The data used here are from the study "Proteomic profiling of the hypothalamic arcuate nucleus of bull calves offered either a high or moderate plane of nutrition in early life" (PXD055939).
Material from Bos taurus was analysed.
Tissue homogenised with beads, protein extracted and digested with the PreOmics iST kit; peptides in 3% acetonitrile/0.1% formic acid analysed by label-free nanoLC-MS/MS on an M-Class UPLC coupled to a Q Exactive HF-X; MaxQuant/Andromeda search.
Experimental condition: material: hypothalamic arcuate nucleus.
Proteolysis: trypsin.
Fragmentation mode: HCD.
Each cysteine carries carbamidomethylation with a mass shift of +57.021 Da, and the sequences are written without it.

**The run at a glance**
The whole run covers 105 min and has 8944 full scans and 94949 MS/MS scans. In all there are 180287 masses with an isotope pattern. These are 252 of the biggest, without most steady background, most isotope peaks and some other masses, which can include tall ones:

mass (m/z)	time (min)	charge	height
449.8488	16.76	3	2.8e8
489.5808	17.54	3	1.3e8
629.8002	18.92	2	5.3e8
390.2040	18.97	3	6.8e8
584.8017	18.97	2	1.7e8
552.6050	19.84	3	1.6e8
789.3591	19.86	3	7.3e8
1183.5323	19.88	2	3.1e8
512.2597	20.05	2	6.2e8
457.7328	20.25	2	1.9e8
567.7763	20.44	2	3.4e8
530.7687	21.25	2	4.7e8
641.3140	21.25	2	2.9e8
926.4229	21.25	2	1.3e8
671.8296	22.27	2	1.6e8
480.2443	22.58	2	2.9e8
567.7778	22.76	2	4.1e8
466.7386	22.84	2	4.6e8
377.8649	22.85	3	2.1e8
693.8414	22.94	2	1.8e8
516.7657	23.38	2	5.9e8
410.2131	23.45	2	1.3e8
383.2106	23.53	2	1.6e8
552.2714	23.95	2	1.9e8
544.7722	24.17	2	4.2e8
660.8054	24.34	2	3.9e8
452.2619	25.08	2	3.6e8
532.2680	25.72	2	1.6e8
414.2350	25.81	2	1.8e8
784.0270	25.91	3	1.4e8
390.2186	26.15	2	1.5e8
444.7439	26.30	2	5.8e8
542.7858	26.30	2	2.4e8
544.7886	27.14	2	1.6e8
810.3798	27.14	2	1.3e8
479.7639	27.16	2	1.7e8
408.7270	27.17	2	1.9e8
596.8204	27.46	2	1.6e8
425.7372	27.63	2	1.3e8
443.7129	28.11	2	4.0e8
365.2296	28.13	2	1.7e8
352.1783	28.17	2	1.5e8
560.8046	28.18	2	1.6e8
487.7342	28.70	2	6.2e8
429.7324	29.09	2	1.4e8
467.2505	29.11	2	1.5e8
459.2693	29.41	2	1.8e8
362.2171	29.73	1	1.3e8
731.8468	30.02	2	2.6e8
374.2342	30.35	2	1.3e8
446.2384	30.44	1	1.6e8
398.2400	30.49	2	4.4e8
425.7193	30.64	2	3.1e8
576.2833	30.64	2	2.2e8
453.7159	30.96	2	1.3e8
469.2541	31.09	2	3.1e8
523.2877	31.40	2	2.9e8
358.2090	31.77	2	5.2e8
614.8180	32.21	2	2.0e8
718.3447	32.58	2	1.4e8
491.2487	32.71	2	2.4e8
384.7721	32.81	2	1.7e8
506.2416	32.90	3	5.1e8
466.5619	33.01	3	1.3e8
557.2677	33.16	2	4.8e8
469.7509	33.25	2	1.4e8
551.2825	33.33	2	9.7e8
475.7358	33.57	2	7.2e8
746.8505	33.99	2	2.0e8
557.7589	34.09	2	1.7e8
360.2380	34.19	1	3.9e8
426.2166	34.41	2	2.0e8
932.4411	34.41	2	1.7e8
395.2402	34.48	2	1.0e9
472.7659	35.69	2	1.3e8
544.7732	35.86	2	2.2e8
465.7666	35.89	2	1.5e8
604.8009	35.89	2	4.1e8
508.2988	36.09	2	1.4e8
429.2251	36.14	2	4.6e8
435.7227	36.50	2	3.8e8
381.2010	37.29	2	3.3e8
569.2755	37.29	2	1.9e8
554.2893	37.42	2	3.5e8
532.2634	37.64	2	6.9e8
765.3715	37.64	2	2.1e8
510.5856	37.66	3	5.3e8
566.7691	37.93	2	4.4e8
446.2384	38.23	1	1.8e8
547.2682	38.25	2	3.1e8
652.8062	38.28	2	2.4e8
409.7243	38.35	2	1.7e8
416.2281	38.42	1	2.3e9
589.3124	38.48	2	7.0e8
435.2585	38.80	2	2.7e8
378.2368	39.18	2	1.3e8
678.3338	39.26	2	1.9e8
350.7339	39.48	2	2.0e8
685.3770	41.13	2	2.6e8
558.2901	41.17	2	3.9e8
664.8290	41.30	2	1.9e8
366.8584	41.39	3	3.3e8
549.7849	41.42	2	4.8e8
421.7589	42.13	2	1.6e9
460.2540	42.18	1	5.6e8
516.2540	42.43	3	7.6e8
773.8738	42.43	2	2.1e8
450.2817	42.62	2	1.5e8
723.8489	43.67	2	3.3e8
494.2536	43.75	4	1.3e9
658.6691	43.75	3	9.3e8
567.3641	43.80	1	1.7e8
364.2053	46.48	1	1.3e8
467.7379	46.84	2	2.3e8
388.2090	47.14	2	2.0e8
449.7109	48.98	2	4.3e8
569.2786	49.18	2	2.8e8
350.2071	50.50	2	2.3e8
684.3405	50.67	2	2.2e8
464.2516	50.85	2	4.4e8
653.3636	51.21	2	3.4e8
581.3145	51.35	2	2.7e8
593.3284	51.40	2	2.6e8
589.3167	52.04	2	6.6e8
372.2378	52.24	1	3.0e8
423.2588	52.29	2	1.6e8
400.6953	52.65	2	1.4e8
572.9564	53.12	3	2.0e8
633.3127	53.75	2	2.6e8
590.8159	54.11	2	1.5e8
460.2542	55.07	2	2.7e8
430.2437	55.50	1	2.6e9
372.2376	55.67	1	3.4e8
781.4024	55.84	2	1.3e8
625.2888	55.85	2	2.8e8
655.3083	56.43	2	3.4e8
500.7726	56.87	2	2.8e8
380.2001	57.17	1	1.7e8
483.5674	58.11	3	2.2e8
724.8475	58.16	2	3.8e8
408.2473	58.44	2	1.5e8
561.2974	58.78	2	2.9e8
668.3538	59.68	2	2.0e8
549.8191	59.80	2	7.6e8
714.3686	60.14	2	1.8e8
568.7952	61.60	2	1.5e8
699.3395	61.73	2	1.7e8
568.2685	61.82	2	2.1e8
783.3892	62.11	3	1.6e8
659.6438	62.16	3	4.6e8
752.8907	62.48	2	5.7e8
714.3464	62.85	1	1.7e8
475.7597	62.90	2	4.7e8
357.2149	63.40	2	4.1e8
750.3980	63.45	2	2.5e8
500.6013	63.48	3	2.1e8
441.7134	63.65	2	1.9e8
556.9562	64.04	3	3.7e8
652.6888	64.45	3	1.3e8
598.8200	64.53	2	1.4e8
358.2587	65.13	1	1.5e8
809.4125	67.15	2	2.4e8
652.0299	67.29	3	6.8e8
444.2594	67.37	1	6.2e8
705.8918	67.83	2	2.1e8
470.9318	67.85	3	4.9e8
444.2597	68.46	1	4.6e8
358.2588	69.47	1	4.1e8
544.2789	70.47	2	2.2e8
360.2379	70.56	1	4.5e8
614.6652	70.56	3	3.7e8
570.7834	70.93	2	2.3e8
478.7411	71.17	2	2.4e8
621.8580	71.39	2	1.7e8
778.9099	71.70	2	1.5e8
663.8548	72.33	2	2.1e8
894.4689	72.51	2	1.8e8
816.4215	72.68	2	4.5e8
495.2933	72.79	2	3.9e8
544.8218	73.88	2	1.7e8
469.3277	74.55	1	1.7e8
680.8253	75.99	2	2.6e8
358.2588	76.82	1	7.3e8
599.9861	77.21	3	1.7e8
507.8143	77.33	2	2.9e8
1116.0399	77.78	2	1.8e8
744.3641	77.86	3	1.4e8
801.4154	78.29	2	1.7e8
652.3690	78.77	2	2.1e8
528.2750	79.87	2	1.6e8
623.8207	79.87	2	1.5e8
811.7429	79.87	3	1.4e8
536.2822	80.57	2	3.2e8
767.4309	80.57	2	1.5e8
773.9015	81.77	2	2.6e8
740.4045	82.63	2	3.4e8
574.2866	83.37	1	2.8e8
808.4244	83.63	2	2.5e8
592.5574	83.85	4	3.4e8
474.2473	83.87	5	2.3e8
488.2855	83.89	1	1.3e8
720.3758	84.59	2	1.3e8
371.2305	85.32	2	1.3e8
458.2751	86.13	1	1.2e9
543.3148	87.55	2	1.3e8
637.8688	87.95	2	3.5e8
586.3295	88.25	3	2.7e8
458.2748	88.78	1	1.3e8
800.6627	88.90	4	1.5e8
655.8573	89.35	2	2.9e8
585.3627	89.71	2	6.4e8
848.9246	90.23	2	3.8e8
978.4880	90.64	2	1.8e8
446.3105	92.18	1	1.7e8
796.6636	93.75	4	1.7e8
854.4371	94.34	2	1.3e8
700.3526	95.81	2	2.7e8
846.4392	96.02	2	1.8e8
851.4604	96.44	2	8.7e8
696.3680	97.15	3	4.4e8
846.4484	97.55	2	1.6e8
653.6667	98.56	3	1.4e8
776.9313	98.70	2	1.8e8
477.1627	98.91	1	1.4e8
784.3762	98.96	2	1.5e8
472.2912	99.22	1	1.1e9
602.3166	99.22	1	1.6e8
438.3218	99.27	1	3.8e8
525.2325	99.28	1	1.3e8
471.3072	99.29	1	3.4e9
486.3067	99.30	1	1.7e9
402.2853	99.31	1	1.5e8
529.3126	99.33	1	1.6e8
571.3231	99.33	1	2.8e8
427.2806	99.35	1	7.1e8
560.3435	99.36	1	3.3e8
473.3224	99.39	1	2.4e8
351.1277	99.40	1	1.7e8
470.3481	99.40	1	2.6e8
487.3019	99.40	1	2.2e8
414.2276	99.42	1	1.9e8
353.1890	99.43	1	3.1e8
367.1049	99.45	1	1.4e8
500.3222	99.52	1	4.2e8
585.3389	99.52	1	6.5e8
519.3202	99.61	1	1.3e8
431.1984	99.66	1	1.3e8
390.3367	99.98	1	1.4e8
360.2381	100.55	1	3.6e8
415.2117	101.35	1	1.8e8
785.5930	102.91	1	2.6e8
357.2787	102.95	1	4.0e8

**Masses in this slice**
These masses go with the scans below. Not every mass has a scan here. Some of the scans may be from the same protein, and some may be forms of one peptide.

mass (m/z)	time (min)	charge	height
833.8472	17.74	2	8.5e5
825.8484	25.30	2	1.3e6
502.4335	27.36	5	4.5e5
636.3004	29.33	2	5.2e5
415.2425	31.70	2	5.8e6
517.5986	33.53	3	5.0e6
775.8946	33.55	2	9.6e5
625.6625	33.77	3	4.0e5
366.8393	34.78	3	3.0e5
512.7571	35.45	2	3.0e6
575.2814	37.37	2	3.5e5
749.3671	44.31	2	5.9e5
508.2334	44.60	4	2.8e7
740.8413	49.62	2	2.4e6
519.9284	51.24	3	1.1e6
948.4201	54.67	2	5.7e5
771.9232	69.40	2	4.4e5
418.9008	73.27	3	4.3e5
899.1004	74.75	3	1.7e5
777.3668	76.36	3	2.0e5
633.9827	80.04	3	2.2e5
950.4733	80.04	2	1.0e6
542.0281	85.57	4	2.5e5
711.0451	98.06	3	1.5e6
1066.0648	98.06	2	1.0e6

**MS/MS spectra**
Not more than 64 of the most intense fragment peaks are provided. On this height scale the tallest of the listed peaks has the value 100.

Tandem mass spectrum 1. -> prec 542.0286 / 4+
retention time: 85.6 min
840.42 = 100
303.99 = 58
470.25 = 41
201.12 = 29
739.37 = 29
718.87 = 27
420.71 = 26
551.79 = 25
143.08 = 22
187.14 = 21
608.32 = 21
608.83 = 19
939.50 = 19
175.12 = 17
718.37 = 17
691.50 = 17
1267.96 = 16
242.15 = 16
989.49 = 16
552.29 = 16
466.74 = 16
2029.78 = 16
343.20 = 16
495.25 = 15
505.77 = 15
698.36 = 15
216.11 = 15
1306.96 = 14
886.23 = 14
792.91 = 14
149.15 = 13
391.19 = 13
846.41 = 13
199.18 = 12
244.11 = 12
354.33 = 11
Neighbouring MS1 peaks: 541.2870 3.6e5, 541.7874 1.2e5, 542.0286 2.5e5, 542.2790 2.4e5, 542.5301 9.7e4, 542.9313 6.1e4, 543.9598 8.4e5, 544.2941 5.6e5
Assigned peaks:
y1 175.12
a2 216.11
b2 244.11
y8^2+ 466.74
y9^2+ 495.25
y10^2+ 551.79
y6 698.36
y13^2+ 718.37
y13^2+ iso1 718.87
y9 989.49
Rank 1: GWTLNSAGYLLGPHALDSHR (strong)
Protein: Galanin peptides (GAL, P11242)

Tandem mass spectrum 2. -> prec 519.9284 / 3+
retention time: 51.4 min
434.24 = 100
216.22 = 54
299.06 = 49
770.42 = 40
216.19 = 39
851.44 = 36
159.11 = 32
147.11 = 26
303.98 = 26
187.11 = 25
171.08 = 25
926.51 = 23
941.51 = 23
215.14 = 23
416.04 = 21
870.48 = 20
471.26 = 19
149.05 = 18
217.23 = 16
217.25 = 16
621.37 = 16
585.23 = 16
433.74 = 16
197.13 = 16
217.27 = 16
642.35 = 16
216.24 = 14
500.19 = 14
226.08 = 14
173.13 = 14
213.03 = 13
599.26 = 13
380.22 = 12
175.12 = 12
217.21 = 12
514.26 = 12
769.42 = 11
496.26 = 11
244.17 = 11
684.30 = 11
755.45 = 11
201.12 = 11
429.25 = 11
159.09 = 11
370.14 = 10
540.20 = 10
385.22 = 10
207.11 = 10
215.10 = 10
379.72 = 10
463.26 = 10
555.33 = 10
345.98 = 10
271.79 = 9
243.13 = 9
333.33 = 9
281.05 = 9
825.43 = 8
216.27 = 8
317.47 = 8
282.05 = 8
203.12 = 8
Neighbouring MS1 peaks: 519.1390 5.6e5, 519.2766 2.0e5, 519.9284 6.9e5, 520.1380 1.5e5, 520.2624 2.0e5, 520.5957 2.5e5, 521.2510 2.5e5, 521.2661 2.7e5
Assigned peaks:
y1 147.11
b2-NH3 226.08
b4-NH3 370.14
y9^2+ 471.26
b5-H2O 500.19
parent-NH3^3+ 514.26
y5 555.33
b6-H2O 599.26
y6 642.35
y8 870.48
y9 941.51
Rank 1: QNSGMVADLSAHSLK (strong)
Protein: Protein phosphatase 1 regulatory subunit 7 (PPP1R7, Q3T0W4)

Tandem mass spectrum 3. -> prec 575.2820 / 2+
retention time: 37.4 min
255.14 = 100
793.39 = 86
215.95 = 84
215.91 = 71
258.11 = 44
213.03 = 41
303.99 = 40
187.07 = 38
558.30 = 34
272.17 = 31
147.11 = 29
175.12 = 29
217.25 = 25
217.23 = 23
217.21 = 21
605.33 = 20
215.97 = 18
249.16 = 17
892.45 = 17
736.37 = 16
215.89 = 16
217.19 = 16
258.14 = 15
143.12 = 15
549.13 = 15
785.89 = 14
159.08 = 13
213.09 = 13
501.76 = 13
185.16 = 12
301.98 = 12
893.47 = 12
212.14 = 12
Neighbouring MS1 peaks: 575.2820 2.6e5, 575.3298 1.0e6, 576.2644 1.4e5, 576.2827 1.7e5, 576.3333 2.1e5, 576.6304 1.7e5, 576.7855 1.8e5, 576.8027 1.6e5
Assigned peaks:
a2 159.08
y1 175.12
b2 187.07
b3 258.11
y5 605.33
y6 736.37
y7 793.39
y8 892.45
Rank 1: DAAVGMVTETR (very strong)
Protein: KN motif and ankyrin repeat domains 1 (KANK1, F1N1B8)

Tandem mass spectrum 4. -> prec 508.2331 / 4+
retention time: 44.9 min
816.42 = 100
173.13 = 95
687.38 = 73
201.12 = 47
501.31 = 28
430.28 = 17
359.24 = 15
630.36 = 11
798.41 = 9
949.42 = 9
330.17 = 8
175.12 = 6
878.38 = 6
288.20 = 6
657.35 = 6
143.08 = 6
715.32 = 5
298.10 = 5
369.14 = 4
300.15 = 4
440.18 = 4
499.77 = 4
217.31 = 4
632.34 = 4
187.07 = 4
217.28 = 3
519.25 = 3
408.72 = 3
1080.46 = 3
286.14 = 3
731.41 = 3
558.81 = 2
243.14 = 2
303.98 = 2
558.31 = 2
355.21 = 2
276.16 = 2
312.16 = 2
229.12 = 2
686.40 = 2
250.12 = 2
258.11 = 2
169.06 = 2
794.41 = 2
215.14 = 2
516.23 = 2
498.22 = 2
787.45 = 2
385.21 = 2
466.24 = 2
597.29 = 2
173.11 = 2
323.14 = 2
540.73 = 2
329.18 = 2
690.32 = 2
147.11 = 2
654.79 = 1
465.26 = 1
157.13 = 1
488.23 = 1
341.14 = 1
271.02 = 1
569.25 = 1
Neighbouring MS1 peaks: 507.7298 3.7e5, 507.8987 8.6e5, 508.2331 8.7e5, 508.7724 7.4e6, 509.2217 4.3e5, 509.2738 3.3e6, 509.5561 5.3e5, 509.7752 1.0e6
Assigned peaks: no assignments
Rank 1: unassigned

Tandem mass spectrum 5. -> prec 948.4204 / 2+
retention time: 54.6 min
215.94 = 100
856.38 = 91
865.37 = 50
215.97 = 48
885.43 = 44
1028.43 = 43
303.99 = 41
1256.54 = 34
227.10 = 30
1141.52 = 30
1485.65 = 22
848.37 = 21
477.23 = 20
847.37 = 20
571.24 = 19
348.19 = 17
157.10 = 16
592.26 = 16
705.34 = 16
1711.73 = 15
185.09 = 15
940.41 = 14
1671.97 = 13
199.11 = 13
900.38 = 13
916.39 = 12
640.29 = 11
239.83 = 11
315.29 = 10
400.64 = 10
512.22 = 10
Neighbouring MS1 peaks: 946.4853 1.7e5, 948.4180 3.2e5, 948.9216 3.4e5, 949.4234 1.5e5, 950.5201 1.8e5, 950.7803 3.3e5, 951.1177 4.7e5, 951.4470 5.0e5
Assigned peaks:
a2 157.10
b2 185.09
internal PE-CO 199.11
internal PE 227.10
y3 348.19
y4 477.23
y5 592.26
b6 640.29
y6 705.34
y14^2+ 856.38
y7 865.37
y8 1028.43
y9 1141.52
y10 1256.54
y12 1485.65
y14 1711.73
Rank 1: PSPETQDLYCLDENSK (very strong)
Protein: Tyrosine-protein kinase receptor (NTRK2, A0A3Q1LT44)

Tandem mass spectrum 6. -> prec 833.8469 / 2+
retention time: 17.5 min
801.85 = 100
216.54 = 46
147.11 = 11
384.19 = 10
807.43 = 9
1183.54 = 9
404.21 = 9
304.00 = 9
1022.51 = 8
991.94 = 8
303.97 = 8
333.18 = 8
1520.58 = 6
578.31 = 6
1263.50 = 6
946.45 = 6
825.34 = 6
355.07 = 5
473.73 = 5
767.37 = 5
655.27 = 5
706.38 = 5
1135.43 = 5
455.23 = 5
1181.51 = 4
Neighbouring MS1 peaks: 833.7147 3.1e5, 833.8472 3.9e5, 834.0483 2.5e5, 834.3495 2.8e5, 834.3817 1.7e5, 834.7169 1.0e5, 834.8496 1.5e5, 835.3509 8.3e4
Assigned peaks:
y1 147.11
y3 333.18
y4 404.21
y8^2+ 473.73
parent-CH4SO^2+ 801.85
parent-NH3^2+ 825.34
y8 946.45
b10 1263.50
b13 1520.58
Rank 1: [+42.0106]-SEEM[+15.9949]ADQREEAGEK (strong)
Protein: Seipin (BSCL2, A0A3Q1NNA0)

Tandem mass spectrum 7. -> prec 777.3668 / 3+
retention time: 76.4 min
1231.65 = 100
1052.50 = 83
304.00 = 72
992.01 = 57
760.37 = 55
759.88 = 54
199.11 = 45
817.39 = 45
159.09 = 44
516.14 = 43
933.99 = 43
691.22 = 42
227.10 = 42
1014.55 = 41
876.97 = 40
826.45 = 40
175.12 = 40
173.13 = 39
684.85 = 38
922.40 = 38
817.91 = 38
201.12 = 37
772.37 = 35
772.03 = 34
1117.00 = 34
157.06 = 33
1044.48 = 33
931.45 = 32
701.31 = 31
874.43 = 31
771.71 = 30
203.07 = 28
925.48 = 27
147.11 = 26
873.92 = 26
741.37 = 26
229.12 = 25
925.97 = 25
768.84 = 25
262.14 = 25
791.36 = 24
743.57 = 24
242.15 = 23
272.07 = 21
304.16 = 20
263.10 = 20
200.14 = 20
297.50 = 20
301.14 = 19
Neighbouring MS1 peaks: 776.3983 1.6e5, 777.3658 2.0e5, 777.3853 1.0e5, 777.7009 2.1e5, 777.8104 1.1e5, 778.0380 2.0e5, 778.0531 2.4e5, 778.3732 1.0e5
Assigned peaks:
immonium W 159.09
y1 175.12
a2 199.11
b2 227.10
y2 304.16
y12^2+ 759.88
y13^2+ 817.39
y14^2+ 873.92
y14^2+ iso1 874.43
y15^2+ 931.45
y17^2+ 1052.50
y18^2+ 1117.00
Rank 1: PENQDIDWTLLEGETREER (strong)
Protein: Plastin-3 (PLS3, A7E3Q8)

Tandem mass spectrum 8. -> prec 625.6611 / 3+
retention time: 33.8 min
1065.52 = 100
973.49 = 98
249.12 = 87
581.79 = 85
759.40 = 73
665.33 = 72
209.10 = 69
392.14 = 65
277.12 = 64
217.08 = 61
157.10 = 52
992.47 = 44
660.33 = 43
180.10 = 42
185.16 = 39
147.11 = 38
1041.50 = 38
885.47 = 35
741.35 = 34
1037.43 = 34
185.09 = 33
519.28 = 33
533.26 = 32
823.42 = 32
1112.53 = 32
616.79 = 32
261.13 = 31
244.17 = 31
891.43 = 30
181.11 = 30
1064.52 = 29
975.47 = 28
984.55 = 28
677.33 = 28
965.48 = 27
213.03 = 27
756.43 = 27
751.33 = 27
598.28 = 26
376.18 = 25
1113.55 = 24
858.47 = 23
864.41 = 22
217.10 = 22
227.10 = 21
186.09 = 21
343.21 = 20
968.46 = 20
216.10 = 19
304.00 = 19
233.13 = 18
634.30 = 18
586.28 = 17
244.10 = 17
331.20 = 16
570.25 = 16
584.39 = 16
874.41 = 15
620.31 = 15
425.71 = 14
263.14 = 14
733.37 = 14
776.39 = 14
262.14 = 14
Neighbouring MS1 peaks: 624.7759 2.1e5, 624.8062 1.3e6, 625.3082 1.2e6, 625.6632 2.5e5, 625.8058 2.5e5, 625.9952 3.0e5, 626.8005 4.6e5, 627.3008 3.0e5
Assigned peaks:
y3 343.21
y5 584.39
b6 665.33
y7 756.43
b8-NH3 874.41
y8 885.47
b8 891.43
y9 984.55
Rank 1: ARPEPNPEVEGDLKPAR (strong)
Protein: NADH dehydrogenase [ubiquinone] 1 alpha subcomplex subunit 8 (NDUFA8, P42029)

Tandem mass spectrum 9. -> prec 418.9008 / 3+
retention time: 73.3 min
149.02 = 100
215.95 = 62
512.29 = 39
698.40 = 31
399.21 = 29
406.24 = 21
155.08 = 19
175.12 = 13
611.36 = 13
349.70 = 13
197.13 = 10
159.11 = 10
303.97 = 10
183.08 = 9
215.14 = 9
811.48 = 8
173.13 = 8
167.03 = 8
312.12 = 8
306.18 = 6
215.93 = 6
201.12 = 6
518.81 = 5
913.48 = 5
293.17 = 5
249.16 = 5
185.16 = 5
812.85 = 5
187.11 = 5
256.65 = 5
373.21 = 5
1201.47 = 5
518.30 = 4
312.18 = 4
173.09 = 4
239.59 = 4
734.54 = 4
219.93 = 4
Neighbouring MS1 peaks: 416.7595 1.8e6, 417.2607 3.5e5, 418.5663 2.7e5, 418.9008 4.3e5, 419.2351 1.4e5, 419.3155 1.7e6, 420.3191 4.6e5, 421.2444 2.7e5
Assigned peaks:
internal SV-CO 159.11
a2 173.09
internal LS-CO 173.13
y1 175.12
b2-H2O 183.08
internal SV 187.11
internal LS 201.12
y4^2+ 256.65
y5^2+ 306.18
b3-H2O 312.12
y2 312.18
y6^2+ 349.70
y3 399.21
y7^2+ 406.24
y4 512.29
y9-H2O^2+ 518.30
y5 611.36
y6 698.40
y7 811.48
Rank 1: EAEILSVLSHR at M+1 (strong); or ESVQIVSVTHR (very weak)
Protein: Mitogen-activated protein kinase kinase kinase 20 (MAP3K20, A0A3Q1N590)

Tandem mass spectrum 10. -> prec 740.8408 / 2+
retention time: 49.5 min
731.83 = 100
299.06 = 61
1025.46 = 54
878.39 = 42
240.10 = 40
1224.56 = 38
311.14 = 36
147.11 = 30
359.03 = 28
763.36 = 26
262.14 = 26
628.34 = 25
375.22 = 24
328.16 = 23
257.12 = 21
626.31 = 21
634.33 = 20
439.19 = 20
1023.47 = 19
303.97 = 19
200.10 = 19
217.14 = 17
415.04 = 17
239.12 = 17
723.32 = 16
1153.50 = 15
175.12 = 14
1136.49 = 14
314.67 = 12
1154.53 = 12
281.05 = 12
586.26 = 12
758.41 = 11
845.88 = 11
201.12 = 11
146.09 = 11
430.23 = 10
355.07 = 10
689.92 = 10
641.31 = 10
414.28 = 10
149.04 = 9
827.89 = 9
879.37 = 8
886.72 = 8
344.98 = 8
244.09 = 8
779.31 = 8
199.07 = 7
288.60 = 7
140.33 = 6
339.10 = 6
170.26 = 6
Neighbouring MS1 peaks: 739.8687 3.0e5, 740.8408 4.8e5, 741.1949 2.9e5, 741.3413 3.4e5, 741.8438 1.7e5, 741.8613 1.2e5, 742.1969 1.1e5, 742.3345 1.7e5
Assigned peaks:
y1 147.11
internal QA 200.10
b2-H2O 239.12
b2-NH3 240.10
b2 257.12
y2 262.14
b3-NH3 311.14
b3 328.16
y3 375.22
b4-NH3 439.19
b5-NH3 586.26
y5 634.33
parent-H2O^2+ 731.83
y6 763.36
y7 878.39
y8 1025.46
y9-NH3 1136.49
y9 1153.50
y10 1224.56
Rank 1: QQAQFDECVLDK (very strong)
Protein: NADH dehydrogenase [ubiquinone] 1 alpha subcomplex subunit 8 (NDUFA8, P42029)

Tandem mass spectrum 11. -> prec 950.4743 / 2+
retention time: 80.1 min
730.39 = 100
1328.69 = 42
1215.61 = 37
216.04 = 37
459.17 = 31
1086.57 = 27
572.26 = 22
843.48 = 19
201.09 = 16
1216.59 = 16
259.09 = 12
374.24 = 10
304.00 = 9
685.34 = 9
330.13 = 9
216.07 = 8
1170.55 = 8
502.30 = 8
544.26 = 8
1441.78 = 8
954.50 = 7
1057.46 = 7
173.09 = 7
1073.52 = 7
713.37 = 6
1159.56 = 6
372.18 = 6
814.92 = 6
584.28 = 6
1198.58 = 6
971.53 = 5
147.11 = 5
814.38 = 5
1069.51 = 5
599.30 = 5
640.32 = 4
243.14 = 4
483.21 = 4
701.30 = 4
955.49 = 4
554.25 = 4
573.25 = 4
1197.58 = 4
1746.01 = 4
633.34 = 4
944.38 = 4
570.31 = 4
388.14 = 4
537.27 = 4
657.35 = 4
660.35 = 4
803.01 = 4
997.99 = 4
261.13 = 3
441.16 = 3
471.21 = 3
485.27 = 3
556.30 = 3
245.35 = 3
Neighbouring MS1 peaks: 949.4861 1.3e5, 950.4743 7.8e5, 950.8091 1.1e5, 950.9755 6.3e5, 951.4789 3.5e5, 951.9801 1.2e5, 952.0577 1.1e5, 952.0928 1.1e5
Assigned peaks:
y1 147.11
a2 173.09
b2 201.09
internal EI 243.14
internal EE 259.09
b3 330.13
internal EEI 372.18
y3 374.24
internal EEE 388.14
b4-H2O 441.16
b4 459.17
y4-NH3 485.27
y4 502.30
a5 544.26
b5-H2O 554.25
b5 572.26
internal PMQNL 584.28
y10-H2O^2+ 599.30
y5 633.34
a6 657.35
b6 685.34
y6-NH3 713.37
y6 730.39
b7 814.38
y7 843.48
y8-NH3 954.50
y8 971.53
b9 1057.46
y9 1086.57
b10 1170.55
y10-H2O 1197.58
y10-NH3 1198.58
y10 1215.61
y11 1328.69
y12 1441.78
Rank 1: AEEEILEDQLPMQNLK (very strong)
Protein: NADH:ubiquinone oxidoreductase subunit V3 (NDUFV3, A0A3Q1N7L1)

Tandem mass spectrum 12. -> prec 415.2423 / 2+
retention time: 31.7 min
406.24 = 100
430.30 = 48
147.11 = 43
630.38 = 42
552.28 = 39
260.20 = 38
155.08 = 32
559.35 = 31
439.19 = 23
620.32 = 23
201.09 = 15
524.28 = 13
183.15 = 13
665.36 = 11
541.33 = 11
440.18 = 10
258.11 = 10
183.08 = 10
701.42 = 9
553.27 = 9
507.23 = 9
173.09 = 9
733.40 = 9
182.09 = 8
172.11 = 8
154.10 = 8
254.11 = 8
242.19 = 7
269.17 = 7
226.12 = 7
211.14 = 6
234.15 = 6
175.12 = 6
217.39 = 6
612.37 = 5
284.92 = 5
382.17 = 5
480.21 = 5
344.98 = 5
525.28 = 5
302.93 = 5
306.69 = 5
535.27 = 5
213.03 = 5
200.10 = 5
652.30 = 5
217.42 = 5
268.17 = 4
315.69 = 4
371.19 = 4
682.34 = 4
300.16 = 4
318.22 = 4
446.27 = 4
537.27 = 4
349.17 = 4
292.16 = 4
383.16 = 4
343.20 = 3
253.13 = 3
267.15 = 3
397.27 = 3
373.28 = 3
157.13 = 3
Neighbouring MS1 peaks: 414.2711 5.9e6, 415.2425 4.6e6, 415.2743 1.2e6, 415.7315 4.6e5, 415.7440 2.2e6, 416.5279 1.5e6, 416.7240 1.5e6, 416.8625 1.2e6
Assigned peaks:
y1 147.11
a2 172.11
internal AE-CO 173.09
b2-H2O 182.09
b2-NH3 183.08
b2 200.10
internal AE 201.09
y2-H2O 242.19
b3-H2O 253.13
b3-NH3 254.11
internal AEG 258.11
y2 260.20
internal EGI 300.16
y6-H2O^2+ 306.69
y6^2+ 315.69
internal AEGI 371.19
y3 373.28
b4-H2O 382.17
b4-NH3 383.16
parent-H2O^2+ 406.24
y4 430.30
b5-H2O 439.19
b5-NH3 440.18
y5-H2O 541.33
b6-H2O 552.28
y5 559.35
y6-H2O 612.37
y6 630.38
b7-H2O 665.36
y7 701.42
Rank 1: QAAEGILK (moderate); or QAAEGIIK (very weak)
Protein: NADH:ubiquinone oxidoreductase subunit V3 (NDUFV3, A0A3Q1N7L1)

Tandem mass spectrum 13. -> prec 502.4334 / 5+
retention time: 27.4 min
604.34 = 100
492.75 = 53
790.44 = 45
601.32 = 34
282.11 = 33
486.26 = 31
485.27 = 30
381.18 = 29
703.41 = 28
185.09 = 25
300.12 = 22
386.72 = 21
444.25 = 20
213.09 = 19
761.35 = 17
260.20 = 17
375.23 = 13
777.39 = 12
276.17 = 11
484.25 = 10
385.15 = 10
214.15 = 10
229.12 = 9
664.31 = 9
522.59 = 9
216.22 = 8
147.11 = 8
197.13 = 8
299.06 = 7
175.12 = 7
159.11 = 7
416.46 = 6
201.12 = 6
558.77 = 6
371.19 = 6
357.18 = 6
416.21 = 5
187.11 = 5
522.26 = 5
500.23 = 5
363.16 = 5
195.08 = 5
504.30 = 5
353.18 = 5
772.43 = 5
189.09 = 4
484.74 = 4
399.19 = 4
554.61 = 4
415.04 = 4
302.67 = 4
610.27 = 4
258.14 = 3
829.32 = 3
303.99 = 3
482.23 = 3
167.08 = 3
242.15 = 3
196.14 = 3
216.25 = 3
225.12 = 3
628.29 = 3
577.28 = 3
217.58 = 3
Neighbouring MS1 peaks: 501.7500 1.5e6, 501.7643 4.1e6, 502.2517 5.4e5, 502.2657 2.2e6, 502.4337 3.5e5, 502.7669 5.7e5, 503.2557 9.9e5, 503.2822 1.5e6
Assigned peaks:
y1 147.11
y2-NH3 187.11
a2 189.09
y15^3+ 522.26
y15^3+ iso1 522.59
y16^3+ 554.61
b7-H2O 829.32
Rank 1: ESDKEEEPPAASSHGQEWRPGGK (weak)
Protein: Seipin (BSCL2, A0A3Q1NNA0), if the peptide is right

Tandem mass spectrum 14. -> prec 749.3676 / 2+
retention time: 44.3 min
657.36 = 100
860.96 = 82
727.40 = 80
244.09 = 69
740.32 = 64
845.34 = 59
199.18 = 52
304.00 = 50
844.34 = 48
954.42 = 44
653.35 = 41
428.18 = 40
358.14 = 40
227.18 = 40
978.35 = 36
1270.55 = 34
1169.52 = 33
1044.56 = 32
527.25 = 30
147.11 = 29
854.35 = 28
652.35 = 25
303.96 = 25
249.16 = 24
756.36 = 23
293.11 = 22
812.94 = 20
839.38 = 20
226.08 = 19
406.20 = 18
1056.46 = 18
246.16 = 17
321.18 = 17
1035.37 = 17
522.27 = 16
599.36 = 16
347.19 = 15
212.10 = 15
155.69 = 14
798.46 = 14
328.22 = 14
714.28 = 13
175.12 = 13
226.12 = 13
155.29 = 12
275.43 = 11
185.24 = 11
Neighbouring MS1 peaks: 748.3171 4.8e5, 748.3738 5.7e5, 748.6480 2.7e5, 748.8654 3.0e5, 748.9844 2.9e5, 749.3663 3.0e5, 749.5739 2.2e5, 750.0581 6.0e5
Assigned peaks: no assignments
Rank 1: not identified

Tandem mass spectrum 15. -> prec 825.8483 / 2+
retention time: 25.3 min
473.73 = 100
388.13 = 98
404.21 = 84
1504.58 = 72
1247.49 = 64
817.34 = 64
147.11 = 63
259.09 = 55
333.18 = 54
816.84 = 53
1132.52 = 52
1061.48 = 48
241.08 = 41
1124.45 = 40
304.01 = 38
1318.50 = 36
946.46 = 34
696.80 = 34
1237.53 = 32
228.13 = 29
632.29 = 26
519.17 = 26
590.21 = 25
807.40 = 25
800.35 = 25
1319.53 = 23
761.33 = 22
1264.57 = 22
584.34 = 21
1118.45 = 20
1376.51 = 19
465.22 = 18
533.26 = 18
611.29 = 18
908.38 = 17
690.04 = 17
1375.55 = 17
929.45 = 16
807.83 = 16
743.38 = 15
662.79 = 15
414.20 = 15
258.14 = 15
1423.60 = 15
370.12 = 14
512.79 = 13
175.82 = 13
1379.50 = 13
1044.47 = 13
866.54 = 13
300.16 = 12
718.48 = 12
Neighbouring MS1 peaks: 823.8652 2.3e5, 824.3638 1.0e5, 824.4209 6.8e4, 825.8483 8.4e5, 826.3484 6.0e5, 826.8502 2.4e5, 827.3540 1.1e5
Compared with scan 6, this peptide measures about 16.00 Da lighter. The peaks in common include that scan's y1, y3, y4, y8 and y8^2+. Shifted by that mass: scan 6's b10 to 1247.49, b13 to 1504.58.
Assigned peaks:
y1 147.11
b2-H2O 241.08
y2-H2O 258.14
b2 259.09
y3 333.18
b3-H2O 370.12
b3 388.13
y4 404.21
y8-NH3^2+ 465.22
y8^2+ 473.73
b4 519.17
y5 533.26
b5 590.21
y11^2+ 632.29
y12^2+ 696.80
y13^2+ 761.33
parent-H2O^2+ 816.84
parent-NH3^2+ 817.34
y8 946.46
y9-NH3 1044.47
y9 1061.48
b9 1118.45
y10 1132.52
b10 1247.49
b11 1318.50
b12 1375.55
b13 1504.58
Rank 1: [+42.0106]-SEEMADQREEAGEK (very strong)
Protein: Seipin (BSCL2, A0A3Q1NNA0)

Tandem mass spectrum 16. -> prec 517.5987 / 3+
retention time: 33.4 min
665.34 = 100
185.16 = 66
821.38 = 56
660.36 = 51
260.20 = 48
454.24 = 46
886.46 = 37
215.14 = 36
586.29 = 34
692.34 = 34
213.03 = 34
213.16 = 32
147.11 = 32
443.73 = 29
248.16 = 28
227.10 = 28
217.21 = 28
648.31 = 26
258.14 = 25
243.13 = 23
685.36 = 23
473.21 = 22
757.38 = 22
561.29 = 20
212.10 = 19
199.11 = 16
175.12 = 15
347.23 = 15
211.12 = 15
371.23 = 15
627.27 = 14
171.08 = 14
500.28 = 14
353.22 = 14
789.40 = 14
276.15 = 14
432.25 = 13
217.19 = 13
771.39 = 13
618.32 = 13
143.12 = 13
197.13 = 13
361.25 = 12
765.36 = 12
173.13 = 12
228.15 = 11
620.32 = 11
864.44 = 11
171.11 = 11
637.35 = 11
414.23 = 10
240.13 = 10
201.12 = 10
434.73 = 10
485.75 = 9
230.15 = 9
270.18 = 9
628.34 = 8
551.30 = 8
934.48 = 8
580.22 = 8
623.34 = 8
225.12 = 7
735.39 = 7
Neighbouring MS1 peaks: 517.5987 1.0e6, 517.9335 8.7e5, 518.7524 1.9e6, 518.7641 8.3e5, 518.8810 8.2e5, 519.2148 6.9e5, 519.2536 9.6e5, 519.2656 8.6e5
Compared with scan 8, this peptide measures about 324.19 Da lighter. The peaks in common include scan 8's b6. Shifted by that mass: scan 8's y5 to 260.20 (y2 here), y7 to 432.25 (y4 here), y8 to 561.29 (y5 here), y9 to 660.36 (y6 here).
Assigned peaks:
y1 147.11
b2-NH3 211.12
b2 228.15
y2 260.20
b5^2+ 276.15
y4-H2O 414.23
y4 432.25
y8-H2O^2+ 434.73
y8^2+ 443.73
b4 454.24
b5 551.30
y5 561.29
internal PEVEGD 627.27
b6-NH3 648.31
y6 660.36
b6 665.34
y7-H2O 771.39
y7 789.40
y8 886.46
Rank 1: ARPEPNPEVEGDLK (very strong)
Protein: NADH dehydrogenase [ubiquinone] 1 alpha subcomplex subunit 8 (NDUFA8, P42029)

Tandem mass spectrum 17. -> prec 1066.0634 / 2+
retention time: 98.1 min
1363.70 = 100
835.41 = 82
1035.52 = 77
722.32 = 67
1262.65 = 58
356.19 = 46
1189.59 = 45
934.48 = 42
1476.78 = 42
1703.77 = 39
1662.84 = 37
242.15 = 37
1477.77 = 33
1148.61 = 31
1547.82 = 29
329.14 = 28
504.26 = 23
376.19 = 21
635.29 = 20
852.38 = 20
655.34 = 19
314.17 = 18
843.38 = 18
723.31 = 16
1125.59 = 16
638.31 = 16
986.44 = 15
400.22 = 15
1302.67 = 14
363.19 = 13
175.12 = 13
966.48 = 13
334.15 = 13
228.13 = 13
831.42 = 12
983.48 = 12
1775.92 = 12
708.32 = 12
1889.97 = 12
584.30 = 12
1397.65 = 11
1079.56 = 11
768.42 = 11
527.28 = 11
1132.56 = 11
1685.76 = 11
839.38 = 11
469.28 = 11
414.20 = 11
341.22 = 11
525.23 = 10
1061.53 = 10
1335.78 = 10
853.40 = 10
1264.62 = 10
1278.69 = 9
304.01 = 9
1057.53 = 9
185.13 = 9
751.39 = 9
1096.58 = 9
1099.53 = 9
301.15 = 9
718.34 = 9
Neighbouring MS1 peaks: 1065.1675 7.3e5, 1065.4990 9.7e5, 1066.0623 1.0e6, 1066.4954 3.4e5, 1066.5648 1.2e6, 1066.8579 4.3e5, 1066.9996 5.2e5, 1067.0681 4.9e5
Assigned peaks:
y1 175.12
internal AL 185.13
internal NL 228.13
b2 242.15
b3 356.19
y3 376.19
internal ALTN 400.22
internal NLDA 414.20
b4 469.28
y4 504.26
b5 584.30
y5 635.29
b6-NH3 638.31
b6 655.34
y6 722.32
b7-NH3 751.39
b7 768.42
y7 835.41
y8 934.48
b9-NH3 966.48
y9 1035.52
b10-NH3 1079.56
y10 1148.61
y11 1262.65
y12 1363.70
y13 1476.78
y14 1547.82
y15 1662.84
y16 1775.92
y17 1889.97
Rank 1: LQNLDALTNLTVLSMQSNR (very strong)
Protein: Protein phosphatase 1 regulatory subunit 7 (PPP1R7, Q3T0W4)

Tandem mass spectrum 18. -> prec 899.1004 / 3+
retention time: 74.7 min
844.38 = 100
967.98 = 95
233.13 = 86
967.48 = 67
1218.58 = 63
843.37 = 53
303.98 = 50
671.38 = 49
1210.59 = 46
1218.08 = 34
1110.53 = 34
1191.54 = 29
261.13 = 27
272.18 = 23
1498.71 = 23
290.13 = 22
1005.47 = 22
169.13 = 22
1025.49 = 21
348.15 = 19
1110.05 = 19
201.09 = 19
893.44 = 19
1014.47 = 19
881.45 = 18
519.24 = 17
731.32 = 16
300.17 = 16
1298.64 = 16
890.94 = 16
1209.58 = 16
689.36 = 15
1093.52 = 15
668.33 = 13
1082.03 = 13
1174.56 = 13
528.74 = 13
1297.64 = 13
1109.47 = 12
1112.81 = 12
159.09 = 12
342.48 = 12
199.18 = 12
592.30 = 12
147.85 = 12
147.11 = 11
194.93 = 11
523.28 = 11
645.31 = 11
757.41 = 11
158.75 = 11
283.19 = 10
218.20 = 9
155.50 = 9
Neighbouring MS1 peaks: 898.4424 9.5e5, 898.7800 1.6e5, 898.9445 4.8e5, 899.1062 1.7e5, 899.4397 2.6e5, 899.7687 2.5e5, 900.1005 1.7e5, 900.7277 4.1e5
Assigned peaks:
y1 147.11
a2 233.13
b2 261.13
b3 348.15
y5 519.24
y7 731.32
parent-NH3^3+ 893.44
y18^2+ 967.48
y18^2+ iso1 967.98
y21^2+ 1110.05
y22^2+ 1174.56
y23-NH3^2+ 1209.58
b23^2+ 1210.59
y23^2+ 1218.08
y23^2+ iso1 1218.58
Rank 1: M[+15.9949]ISEGLDPDLLERPDAPVPDGEGEK (strong)
Protein: WASH complex subunit 3 (WASHC3, Q05B58)

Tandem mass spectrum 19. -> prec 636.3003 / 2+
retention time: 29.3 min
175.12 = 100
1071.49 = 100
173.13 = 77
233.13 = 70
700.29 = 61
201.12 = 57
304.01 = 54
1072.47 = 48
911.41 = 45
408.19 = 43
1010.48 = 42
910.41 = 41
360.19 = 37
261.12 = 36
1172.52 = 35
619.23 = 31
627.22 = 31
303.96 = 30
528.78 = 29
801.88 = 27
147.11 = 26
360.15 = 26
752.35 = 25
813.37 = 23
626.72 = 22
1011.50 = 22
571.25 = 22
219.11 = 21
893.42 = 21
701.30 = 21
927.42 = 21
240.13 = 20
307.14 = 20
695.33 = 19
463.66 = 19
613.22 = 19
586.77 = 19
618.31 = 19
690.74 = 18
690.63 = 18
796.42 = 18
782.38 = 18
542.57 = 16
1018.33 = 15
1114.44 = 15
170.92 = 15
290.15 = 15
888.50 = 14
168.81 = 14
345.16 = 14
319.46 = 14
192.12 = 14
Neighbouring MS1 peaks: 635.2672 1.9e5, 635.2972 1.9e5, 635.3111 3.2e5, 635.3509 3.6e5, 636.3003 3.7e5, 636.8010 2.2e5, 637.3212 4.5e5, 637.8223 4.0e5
Assigned peaks:
y1 147.11
a2 173.13
b2 201.12
b3-H2O 240.13
y2 307.14
internal TGSN 360.15
y3 408.19
y4 571.25
y10^2+ 586.77
y5 700.29
y6 813.37
y7 927.42
y9 1071.49
y10 1172.52
Rank 1: VTGSNLEYTCK (very strong)
Protein: KN motif and ankyrin repeat domains 1 (KANK1, F1N1B8)

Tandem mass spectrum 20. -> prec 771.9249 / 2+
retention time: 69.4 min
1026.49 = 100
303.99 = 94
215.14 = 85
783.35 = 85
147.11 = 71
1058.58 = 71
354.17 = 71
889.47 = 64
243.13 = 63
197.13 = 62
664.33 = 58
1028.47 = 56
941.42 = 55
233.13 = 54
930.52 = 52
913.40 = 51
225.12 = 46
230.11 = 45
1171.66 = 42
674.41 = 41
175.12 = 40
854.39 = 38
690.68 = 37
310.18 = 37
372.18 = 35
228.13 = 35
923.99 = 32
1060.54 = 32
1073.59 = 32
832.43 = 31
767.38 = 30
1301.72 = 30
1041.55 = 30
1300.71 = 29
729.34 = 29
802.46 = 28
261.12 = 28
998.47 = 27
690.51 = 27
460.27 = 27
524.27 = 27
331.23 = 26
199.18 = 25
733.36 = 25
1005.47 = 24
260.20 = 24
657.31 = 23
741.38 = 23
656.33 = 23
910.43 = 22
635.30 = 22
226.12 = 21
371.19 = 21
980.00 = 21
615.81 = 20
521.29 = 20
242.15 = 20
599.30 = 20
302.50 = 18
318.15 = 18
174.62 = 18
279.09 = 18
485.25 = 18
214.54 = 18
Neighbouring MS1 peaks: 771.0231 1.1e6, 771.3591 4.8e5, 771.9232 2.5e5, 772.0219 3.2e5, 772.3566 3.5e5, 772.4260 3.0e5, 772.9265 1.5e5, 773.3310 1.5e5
Assigned peaks:
y1 147.11
a2 215.14
b2-H2O 225.12
b2 243.13
y2 260.20
y3 331.23
b3-H2O 354.17
internal ELQ 371.19
b3 372.18
y4 460.27
b4 485.25
y9-NH3^2+ 521.29
y6 674.41
b6 741.38
y7 802.46
y8 930.52
y9-NH3 1041.55
y9 1058.58
y10 1171.66
y11 1300.71
y11 iso1 1301.72
Rank 1: EIELQQQTIEALK (very strong)
Protein: KN motif and ankyrin repeat domains 1 (KANK1, F1N1B8)

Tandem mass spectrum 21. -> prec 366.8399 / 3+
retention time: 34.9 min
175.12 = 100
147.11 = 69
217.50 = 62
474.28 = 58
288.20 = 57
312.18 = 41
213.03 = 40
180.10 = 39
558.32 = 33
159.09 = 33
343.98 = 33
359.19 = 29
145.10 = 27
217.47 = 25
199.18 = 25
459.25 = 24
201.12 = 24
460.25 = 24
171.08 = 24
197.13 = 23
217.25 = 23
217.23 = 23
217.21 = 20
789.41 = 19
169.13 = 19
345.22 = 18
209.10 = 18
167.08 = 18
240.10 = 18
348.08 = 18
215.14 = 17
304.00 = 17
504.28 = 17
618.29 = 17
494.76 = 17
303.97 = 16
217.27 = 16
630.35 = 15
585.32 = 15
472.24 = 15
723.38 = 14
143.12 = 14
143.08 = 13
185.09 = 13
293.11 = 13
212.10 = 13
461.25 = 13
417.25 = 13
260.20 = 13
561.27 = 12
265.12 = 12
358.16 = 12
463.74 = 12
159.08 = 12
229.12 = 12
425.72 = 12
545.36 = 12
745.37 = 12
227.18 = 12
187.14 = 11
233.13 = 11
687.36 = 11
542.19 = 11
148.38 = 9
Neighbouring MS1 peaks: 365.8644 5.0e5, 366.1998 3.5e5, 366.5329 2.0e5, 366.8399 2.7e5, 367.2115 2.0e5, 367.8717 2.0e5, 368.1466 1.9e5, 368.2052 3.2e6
Assigned peaks:
y1 175.12
b2-CH4SO 185.09
y2 312.18
y4 558.32
y5 687.36
Rank 1: TM[+15.9949]YEVFHR (very strong)
Protein: Long-chain-fatty-acid--CoA ligase (ACSL6, A0A3Q1ME91)

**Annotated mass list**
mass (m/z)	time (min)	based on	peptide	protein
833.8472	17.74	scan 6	[+42.0106]-SEEM[+15.9949]ADQREEAGEK	BSCL2
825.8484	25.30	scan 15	[+42.0106]-SEEMADQREEAGEK	BSCL2
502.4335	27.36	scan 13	ESDKEEEPPAASSHGQEWRPGGK (uncertain)	BSCL2, if the peptide is right
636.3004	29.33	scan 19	VTGSNLEYTCK	KANK1
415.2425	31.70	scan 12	QAAEGILK (I or L uncertain)	NDUFV3
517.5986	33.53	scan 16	ARPEPNPEVEGDLK	NDUFA8
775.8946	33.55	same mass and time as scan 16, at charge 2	ARPEPNPEVEGDLK	NDUFA8
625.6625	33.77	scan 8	ARPEPNPEVEGDLKPAR	NDUFA8
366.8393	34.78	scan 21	TM[+15.9949]YEVFHR	ACSL6
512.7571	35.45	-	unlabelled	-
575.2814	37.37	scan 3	DAAVGMVTETR	KANK1
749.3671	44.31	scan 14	unlabelled	-
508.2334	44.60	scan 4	unlabelled	-
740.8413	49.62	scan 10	QQAQFDECVLDK	NDUFA8
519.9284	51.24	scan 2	QNSGMVADLSAHSLK	PPP1R7
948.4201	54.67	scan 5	PSPETQDLYCLDENSK	NTRK2
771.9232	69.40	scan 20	EIELQQQTIEALK	KANK1
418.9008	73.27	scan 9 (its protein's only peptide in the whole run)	EAEILSVLSHR at M+1	MAP3K20 (rests on one peptide)
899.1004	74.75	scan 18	M[+15.9949]ISEGLDPDLLERPDAPVPDGEGEK	WASHC3
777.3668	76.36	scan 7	PENQDIDWTLLEGETREER	PLS3
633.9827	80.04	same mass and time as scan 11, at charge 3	AEEEILEDQLPMQNLK	NDUFV3
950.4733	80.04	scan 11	AEEEILEDQLPMQNLK	NDUFV3
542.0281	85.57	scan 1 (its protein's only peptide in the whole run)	GWTLNSAGYLLGPHALDSHR	GAL (rests on one peptide)
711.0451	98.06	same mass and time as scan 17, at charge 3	LQNLDALTNLTVLSMQSNR	PPP1R7
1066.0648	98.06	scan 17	LQNLDALTNLTVLSMQSNR	PPP1R7

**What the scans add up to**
- Scans 2 and 17: 2 peptides of Protein phosphatase 1 regulatory subunit 7 (PPP1R7, Q3T0W4). These scans cover residues 35-49 and 223-241 of its 360 residues.
- Scans 3, 19 and 20: 3 peptides of KN motif and ankyrin repeat domains 1 (KANK1, F1N1B8). These scans cover residues 429-439, 459-471 and 902-912 of its 1355 residues.
- Scans 8, 10 and 16: 3 peptides of NADH dehydrogenase [ubiquinone] 1 alpha subcomplex subunit 8 (NDUFA8, P42029). These scans cover residues 103-114 and 146-162 of its 172 residues.
- Scans 11 and 12: 2 peptides of NADH:ubiquinone oxidoreductase subunit V3 (NDUFV3, A0A3Q1N7L1). These scans cover residues 396-419 of its 512 residues.